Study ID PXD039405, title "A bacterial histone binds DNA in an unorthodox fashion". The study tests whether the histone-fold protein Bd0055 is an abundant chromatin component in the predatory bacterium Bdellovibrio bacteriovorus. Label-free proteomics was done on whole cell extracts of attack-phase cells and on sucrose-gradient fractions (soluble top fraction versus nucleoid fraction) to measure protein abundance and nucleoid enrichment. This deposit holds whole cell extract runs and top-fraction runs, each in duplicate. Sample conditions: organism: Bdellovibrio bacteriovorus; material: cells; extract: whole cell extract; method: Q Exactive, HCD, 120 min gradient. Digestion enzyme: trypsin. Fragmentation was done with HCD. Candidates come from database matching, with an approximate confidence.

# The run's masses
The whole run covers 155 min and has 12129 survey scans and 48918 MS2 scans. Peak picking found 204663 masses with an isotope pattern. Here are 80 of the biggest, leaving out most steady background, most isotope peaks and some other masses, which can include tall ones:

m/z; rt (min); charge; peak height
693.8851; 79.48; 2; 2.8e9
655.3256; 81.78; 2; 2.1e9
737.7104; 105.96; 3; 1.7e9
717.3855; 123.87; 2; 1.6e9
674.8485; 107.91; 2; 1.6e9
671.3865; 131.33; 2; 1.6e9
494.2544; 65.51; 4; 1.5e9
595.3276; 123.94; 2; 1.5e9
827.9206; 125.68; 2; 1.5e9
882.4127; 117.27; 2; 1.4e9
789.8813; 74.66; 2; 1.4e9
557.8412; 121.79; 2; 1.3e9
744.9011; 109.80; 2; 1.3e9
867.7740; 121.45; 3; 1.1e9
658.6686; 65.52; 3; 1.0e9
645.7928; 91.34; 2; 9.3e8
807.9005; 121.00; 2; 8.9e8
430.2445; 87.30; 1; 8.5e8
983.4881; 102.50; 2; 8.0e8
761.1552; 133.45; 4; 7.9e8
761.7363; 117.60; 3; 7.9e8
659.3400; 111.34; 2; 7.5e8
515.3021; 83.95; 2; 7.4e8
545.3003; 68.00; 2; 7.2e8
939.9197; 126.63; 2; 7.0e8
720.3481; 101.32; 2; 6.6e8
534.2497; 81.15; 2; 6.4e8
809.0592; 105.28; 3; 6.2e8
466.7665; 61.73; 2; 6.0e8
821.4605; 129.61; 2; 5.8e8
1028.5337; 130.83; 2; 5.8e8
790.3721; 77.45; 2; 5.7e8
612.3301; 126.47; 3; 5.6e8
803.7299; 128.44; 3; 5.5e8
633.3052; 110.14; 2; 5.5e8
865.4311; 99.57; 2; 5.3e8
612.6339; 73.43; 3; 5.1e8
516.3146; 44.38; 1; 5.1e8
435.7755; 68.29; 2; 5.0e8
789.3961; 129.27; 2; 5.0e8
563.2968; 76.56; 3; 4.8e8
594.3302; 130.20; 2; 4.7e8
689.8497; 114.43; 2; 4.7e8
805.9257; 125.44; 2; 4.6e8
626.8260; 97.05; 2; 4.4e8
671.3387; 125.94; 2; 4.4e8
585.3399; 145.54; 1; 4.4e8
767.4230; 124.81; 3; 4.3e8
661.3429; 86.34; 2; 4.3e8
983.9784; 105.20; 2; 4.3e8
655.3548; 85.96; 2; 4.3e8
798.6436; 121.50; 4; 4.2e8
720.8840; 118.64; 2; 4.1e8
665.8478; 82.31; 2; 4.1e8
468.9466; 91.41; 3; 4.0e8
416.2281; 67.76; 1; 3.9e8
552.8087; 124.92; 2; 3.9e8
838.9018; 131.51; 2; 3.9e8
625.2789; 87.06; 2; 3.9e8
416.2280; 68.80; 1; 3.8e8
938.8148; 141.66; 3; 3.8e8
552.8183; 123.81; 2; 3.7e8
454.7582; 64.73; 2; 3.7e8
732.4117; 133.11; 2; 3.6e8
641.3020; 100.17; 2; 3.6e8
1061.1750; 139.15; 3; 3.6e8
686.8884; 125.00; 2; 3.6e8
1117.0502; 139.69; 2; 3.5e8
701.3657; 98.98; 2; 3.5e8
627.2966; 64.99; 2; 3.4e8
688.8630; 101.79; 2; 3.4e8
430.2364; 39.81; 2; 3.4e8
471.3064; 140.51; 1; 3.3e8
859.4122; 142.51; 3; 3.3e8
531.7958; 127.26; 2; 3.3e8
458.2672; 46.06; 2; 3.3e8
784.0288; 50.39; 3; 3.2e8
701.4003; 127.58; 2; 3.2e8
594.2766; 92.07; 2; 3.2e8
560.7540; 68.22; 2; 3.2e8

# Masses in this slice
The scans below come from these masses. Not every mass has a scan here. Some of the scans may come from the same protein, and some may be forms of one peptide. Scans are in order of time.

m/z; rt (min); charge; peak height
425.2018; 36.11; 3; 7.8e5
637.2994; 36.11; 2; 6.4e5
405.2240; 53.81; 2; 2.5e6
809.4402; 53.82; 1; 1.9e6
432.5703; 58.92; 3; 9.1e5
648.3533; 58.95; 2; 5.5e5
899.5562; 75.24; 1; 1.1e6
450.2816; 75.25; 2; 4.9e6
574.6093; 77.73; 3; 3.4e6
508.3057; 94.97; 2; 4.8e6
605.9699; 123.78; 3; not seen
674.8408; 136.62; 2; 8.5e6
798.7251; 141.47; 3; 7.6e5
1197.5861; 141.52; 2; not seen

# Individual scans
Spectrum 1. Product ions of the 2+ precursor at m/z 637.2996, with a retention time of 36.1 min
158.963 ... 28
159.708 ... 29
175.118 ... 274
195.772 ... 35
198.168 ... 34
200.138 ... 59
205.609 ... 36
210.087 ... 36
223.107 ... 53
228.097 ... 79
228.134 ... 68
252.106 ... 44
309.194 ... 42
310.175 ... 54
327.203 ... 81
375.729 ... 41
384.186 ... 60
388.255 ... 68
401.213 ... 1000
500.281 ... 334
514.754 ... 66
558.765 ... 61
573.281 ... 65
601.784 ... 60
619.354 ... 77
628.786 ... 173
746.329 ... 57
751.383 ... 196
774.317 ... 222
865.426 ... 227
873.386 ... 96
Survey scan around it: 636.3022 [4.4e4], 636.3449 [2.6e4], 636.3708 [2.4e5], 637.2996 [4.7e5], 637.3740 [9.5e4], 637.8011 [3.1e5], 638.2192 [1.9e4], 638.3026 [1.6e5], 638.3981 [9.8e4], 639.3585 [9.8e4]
Matches:
#1 ASSYNNHVPER (99%)
Identified fragments:
y1	175.118
y3	401.213
y4	500.281
y6	751.383
y7	865.426
y8++	514.754
y10++	601.784
b7	774.317
b8	873.386
y3-NH3	384.186
b3-H2O	228.097
p-NH3++	628.786

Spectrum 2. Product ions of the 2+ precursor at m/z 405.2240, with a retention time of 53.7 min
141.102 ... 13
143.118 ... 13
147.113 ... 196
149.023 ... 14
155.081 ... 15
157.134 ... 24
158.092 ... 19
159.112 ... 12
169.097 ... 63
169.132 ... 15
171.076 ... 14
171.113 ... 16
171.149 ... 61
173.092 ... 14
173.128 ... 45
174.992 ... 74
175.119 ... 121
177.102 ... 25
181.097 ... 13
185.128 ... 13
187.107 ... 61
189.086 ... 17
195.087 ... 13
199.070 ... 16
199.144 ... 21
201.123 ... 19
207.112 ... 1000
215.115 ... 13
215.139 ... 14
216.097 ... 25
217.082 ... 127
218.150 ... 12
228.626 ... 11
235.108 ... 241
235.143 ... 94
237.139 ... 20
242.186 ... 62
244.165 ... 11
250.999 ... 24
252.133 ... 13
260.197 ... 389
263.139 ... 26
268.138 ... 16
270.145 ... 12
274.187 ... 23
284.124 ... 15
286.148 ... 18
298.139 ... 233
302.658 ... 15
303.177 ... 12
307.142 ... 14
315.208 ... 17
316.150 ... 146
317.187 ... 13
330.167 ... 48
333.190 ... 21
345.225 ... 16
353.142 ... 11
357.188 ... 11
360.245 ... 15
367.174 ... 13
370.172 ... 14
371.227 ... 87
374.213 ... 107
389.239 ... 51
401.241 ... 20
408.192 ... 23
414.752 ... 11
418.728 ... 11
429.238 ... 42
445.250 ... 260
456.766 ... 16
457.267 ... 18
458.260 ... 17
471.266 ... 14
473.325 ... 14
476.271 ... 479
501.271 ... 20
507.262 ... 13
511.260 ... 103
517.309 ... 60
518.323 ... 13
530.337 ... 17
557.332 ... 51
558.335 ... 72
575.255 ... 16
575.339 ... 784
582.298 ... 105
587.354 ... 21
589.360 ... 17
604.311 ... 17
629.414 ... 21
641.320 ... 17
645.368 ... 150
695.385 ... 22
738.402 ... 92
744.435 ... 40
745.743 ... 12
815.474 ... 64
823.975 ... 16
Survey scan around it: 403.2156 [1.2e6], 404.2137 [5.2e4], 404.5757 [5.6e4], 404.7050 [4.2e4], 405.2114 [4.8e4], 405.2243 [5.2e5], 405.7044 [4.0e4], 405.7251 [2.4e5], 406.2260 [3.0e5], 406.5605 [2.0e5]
Matches:
#1 AYVSELK (99%)
Identified fragments:
y1	147.113
y2	260.197
y3	389.239
y4	476.271
y5	575.339
y6	738.402
b2	235.108
y2-H2O	242.186
y3-H2O	371.227
y4-H2O	458.260
y5-H2O	557.332
a2	207.112
internal-VS-CO	159.112
internal-VS-H2O	169.097
internal-VS	187.107
internal-SE-CO	189.086
internal-SE-H2O	199.070
internal-SE	217.082
internal-YV-CO	235.143
internal-YV	263.139
internal-VSE-H2O	298.139
internal-VSE	316.150
internal-SEL	330.167

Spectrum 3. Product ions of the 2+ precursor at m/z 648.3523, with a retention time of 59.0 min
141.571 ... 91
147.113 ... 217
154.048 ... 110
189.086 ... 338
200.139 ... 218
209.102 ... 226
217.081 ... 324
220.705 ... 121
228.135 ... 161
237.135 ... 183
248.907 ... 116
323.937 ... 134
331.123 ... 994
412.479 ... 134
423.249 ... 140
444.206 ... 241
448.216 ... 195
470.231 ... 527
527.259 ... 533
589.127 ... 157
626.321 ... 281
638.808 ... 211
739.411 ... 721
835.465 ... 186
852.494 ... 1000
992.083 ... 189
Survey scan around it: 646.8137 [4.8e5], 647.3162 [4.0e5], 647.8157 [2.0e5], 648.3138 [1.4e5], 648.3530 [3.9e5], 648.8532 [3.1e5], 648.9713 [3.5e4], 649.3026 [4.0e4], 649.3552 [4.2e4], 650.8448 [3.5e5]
Matches:
#1 SENILIVHENK (99%)
Identified fragments:
y1	147.113
y4	527.259
y5	626.321
y6	739.411
y7	852.494
b2	217.081
b3	331.123
b4	444.206
y7-NH3	835.465
a2	189.086
internal-NI-CO	200.139
internal-NI	228.135
internal-VH	237.135

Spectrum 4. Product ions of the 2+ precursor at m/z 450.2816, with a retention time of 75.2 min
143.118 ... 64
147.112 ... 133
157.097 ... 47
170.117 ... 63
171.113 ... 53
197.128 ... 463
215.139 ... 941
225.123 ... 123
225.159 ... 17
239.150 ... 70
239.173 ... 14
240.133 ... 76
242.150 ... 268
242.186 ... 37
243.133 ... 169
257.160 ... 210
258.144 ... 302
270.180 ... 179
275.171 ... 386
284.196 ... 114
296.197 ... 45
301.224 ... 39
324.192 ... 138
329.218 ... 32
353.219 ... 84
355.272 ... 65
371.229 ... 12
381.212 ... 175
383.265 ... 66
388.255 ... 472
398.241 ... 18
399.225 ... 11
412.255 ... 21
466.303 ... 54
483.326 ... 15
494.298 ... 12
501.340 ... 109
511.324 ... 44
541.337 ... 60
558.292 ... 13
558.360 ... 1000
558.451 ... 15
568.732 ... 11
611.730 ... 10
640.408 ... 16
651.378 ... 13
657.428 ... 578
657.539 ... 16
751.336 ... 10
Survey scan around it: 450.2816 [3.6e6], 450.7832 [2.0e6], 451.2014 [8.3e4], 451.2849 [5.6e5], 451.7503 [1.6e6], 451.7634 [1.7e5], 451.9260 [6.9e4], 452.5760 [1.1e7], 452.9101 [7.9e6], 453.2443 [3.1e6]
Matches:
#1 EIVGIIQK (99%)
Identified fragments:
y1	147.112
y2	275.171
y3	388.255
y4	501.340
y5	558.360
y6	657.428
y6++	329.218
b2	243.133
b4	399.225
y2-H2O	257.160
y2-NH3	258.144
y3-NH3	371.229
y4-H2O	483.326
y5-NH3	541.337
y6-NH3	640.408
b2-H2O	225.123
b3-H2O	324.192
b4-H2O	381.212
b5-H2O	494.298
a2	215.139
internal-GI-CO	143.118
internal-VG	157.097
internal-GI	171.113
internal-IQ	242.150
internal-IVG	270.180
internal-GII	284.196
internal-IVGI	383.265
internal-GIIQ	412.255

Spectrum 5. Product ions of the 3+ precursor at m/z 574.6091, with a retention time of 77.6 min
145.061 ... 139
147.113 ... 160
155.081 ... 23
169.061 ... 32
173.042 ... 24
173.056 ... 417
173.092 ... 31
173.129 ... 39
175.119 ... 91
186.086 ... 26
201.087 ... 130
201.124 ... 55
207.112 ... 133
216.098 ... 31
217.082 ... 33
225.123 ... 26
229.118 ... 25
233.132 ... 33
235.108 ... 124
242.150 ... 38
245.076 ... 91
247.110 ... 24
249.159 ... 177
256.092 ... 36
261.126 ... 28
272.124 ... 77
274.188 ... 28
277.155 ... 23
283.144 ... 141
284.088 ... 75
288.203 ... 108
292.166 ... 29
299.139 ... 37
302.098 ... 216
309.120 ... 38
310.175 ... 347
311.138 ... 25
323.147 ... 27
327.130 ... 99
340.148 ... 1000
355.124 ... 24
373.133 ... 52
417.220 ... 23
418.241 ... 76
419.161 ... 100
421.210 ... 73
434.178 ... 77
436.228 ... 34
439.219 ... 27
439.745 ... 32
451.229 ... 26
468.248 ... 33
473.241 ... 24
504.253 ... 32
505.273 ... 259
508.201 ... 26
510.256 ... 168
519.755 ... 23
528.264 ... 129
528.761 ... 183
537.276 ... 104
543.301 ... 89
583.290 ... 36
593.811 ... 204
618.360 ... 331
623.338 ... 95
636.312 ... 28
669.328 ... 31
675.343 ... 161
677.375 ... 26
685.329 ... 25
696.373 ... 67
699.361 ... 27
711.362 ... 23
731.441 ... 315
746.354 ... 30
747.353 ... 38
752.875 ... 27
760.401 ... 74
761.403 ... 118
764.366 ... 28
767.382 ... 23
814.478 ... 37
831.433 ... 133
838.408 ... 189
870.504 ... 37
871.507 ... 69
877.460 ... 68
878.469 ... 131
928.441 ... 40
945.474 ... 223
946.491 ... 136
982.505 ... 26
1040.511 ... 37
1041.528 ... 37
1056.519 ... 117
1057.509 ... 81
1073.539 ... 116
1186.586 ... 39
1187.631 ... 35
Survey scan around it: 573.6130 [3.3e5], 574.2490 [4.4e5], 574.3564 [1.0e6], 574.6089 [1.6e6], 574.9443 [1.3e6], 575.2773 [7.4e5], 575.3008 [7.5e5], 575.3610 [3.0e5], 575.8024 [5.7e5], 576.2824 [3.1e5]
Matches:
#1 GDEAYLQNAHIAEYK (99%)
Identified fragments:
y1	147.113
y2	310.175
y3	439.219
y4	510.256
y5	623.338
y6	760.401
y7	831.433
y8	945.474
y8++	473.241
y9	1073.539
y9++	537.276
y10++	593.811
y11++	675.343
b2	173.056
b3	302.098
b4	373.133
y2-H2O	292.166
y3-H2O	421.210
y8-NH3	928.441
y9-NH3	1056.519
y9-H2O++	528.264
y9-NH3++	528.761
b3-H2O	284.088
b4-H2O	355.124
a2	145.061
internal-NAH	323.147
internal-NAHI	436.228
internal-HIAE	451.229
Another precursor seems to contribute: GDVM(ox)ILSGSVR [z=2] - y1 175.119, b3 272.124, y2 274.188, y4 418.241, b4 419.161, y5 505.273, y6 618.360, y7 731.441, y8 878.469

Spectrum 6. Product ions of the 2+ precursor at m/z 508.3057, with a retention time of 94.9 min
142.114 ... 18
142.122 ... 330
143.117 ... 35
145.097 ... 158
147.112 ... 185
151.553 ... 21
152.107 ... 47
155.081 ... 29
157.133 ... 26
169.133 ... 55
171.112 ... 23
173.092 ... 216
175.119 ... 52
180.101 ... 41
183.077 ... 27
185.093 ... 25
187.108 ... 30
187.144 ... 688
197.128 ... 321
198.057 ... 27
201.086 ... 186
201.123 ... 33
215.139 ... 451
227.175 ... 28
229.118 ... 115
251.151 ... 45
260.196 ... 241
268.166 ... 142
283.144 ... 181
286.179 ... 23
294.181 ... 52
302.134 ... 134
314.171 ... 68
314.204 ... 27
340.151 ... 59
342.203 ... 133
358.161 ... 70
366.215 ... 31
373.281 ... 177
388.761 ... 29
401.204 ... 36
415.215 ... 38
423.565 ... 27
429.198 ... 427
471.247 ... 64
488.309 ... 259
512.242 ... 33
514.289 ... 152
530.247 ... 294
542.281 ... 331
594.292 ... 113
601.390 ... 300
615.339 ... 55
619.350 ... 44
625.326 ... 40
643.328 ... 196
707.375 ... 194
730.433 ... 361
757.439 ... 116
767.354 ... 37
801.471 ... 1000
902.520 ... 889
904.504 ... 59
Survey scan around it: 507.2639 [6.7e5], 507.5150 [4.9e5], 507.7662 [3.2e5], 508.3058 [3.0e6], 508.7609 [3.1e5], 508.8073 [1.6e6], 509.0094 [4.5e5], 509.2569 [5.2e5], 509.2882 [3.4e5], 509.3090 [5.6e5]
Matches:
#1 ITAEIDIIK (99%)
Identified fragments:
y1	147.112
y2	260.196
y3	373.281
y4	488.309
y5	601.390
y6	730.433
y7	801.471
y8	902.520
b2	215.139
b3	286.179
b4	415.215
b6	643.328
b2-H2O	197.128
b3-H2O	268.166
b6-H2O	625.326
a2	187.144
internal-TA-CO	145.097
internal-TA-H2O	155.081
internal-TA	173.092
internal-AE-H2O	183.077
internal-AE	201.086
internal-ID-CO	201.123
internal-II	227.175
internal-ID	229.118
internal-TAE	302.134
internal-AEI	314.171
internal-EID-H2O	340.151
internal-IDI	342.203
internal-EID	358.161
internal-AEID	429.198
internal-EIDI	471.247

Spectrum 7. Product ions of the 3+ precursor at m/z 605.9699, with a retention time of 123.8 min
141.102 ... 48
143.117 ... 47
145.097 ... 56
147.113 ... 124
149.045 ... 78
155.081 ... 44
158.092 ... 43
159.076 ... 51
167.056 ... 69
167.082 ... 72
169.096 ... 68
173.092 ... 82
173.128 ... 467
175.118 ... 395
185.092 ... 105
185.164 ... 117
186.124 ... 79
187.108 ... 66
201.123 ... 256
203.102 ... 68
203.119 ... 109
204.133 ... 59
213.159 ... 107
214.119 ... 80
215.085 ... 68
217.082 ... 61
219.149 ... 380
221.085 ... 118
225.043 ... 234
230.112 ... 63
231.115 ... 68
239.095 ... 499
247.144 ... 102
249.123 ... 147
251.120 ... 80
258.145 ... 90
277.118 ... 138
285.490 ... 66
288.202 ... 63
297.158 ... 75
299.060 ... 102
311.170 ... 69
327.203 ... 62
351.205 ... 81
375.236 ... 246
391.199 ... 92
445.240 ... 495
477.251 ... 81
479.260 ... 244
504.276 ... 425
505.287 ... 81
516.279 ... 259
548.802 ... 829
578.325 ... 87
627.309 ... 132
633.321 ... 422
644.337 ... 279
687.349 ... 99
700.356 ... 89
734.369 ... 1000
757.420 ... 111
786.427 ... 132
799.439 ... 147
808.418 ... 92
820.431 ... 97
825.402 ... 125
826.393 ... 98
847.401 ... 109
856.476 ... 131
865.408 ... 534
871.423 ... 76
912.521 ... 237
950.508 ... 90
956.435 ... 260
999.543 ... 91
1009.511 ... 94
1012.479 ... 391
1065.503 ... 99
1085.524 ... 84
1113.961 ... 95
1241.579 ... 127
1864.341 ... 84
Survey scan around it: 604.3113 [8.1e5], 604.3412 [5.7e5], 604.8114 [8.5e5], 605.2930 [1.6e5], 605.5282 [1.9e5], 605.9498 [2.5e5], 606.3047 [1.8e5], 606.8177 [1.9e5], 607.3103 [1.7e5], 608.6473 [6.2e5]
Matches:
#1 VFTAGVSAAFMTEESLR (99%)
Identified fragments:
y1	175.118
y2	288.202
y3	375.236
y4	504.276
y5	633.321
y6	734.369
y7	865.408
y8	1012.479
y11	1241.579
b2	247.144
y1-NH3	158.092
y7-H2O	847.401
y9-H2O	1065.503
b7-H2O	644.337
b9-H2O	786.427
a2	219.149
internal-TAG	230.112
internal-VSA	258.145

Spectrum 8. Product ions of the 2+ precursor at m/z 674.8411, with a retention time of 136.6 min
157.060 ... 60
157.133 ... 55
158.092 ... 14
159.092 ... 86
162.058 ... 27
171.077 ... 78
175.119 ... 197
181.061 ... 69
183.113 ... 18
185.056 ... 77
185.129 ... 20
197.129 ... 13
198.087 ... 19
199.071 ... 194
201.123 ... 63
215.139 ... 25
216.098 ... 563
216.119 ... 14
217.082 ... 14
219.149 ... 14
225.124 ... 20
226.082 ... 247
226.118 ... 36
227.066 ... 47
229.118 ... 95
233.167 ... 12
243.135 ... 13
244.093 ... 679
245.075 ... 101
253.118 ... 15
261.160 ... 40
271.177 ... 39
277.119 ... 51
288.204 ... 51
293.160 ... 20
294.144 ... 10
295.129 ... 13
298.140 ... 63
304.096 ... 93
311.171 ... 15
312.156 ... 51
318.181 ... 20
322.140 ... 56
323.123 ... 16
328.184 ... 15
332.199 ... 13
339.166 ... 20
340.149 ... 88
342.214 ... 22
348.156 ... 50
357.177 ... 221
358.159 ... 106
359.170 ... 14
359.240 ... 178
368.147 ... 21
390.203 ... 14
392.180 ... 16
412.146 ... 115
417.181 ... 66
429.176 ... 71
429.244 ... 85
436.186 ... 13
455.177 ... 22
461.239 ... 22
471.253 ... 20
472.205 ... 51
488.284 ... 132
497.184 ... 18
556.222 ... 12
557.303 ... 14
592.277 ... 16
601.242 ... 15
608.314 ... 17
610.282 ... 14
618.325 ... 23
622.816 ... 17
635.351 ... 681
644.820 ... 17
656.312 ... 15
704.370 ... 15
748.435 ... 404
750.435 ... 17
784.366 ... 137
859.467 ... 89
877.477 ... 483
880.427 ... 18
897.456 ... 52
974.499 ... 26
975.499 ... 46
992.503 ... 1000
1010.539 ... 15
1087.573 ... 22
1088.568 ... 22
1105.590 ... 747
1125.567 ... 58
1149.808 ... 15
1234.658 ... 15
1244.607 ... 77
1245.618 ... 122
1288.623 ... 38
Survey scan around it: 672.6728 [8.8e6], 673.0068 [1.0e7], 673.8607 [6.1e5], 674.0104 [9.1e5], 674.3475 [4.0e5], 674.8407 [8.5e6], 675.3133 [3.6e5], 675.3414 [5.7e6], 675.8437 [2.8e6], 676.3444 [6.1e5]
Matches:
#1 NELDEIFEALR (99%)
Identified fragments:
y1	175.119
y2	288.204
y3	359.240
y4	488.284
y5	635.351
y5++	318.181
y6	748.435
y7	877.477
y8	992.503
y9	1105.590
b2	244.093
b3	357.177
b4	472.205
b5	601.242
y1-NH3	158.092
y2-NH3	271.177
y3-NH3	342.214
y4-NH3	471.253
y5-NH3	618.325
y7-H2O	859.467
y8-H2O	974.499
y9-H2O	1087.573
y9-NH3	1088.568
b2-H2O	226.082
b2-NH3	227.066
b3-H2O	339.166
b3-NH3	340.149
b4-NH3	455.177
a2	216.098
internal-AL-CO	157.133
internal-AL	185.129
internal-LD-CO	201.123
internal-EL-CO	215.139
internal-DE-CO	217.082
internal-EL-H2O	225.124
internal-LD	229.118
internal-IF-CO	233.167
internal-EL	243.135
internal-DE	245.075
internal-IF	261.160
internal-FE	277.119
internal-FEA	348.156
internal-ELD	358.159
internal-EIF	390.203
internal-IFEA	461.239

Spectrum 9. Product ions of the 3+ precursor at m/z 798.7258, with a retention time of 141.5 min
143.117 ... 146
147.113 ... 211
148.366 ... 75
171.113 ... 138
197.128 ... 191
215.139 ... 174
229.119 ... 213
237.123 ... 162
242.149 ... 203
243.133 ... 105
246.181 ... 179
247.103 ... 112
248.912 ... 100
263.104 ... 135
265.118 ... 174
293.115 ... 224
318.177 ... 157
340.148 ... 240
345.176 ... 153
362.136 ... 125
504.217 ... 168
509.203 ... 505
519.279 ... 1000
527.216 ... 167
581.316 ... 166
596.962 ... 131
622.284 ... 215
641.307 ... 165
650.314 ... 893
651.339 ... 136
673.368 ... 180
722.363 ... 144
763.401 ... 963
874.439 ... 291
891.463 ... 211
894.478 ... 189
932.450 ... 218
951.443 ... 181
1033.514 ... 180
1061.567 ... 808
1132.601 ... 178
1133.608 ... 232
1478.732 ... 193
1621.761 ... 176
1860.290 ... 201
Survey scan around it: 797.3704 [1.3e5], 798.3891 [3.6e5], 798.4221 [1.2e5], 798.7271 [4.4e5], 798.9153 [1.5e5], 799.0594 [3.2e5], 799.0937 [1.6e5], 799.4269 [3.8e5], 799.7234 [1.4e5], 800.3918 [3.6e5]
Matches:
#1 FDYTIVETYEAGLQLMGSEVK isolated at M+1 (99%)
Identified fragments:
y1	147.113
y2	246.181
y5	519.279
y6	650.314
y7	763.401
y8	891.463
y10	1061.567
y11	1132.601
b2	263.104
b4	527.216
y8-NH3	874.439
b4-H2O	509.203
b5-H2O	622.284
b8-H2O	951.443
internal-GL-CO	143.117
internal-GL	171.113
internal-TI-H2O	197.128
internal-TI	215.139
internal-VE	229.119
internal-YT-CO	237.123
internal-LQ	242.149
internal-YT	265.118
internal-YE	293.115
y11 iso1	1133.608

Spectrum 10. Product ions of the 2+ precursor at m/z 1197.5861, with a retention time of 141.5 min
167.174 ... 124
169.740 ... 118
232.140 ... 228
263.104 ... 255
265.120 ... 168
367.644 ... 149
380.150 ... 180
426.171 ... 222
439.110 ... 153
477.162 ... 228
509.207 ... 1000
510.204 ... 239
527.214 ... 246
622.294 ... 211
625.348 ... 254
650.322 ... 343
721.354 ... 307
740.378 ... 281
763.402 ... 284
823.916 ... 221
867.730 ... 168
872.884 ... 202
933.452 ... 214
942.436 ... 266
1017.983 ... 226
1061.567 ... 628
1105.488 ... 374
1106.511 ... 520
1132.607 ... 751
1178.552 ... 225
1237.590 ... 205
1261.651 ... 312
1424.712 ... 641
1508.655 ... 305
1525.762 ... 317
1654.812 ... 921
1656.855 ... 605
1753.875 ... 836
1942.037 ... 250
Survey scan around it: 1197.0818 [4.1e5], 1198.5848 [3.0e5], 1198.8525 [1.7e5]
Matches:
#1 FDYTIVETYEAGLQLMGSEVK isolated at M+1 (99%)
Identified fragments:
y6	650.322
y7	763.402
y10	1061.567
y11	1132.607
y12	1261.651
y13	1424.712
y14	1525.762
y15	1654.812
y16	1753.875
b2	263.104
b3	426.171
b4	527.214
b4-H2O	509.207
b5-H2O	622.294
b6-H2O	721.354
internal-YT	265.120

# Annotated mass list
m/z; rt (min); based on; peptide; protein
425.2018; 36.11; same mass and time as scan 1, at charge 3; ASSYNNHVPER; smpB
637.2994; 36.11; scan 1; ASSYNNHVPER; smpB
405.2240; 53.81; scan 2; AYVSELK; Uncharacterized protein (Q6MLT1)
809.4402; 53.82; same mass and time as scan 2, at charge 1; AYVSELK; Uncharacterized protein (Q6MLT1)
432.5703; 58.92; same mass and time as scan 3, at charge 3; SENILIVHENK; smpB
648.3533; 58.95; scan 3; SENILIVHENK; smpB
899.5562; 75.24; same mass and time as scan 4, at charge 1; EIVGIIQK; Uncharacterized protein (Q6MLT1)
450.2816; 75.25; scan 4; EIVGIIQK; Uncharacterized protein (Q6MLT1)
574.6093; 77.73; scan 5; GDEAYLQNAHIAEYK; smpB
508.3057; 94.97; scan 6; ITAEIDIIK; Uncharacterized protein (Q6MLT1)
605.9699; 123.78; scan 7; VFTAGVSAAFMTEESLR; Uncharacterized protein (Q6MLT1)
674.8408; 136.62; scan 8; NELDEIFEALR; smpB
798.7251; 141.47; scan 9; FDYTIVETYEAGLQLMGSEVK isolated at M+1; smpB
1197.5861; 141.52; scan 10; FDYTIVETYEAGLQLMGSEVK isolated at M+1; smpB

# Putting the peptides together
- Scans 1, 3, 5, 8, 9 and 10: 5 peptides of SsrA-binding protein (smpB, Q6MQ46). These scans cover residues 2-12, 16-36, 54-79 and 88-98 of its 152 residues.
- Scans 2, 4, 6 and 7: 4 peptides of Uncharacterized protein (Bd1924, Q6MLT1). These scans cover residues 28-51, 78-85 and 103-111 of its 125 residues.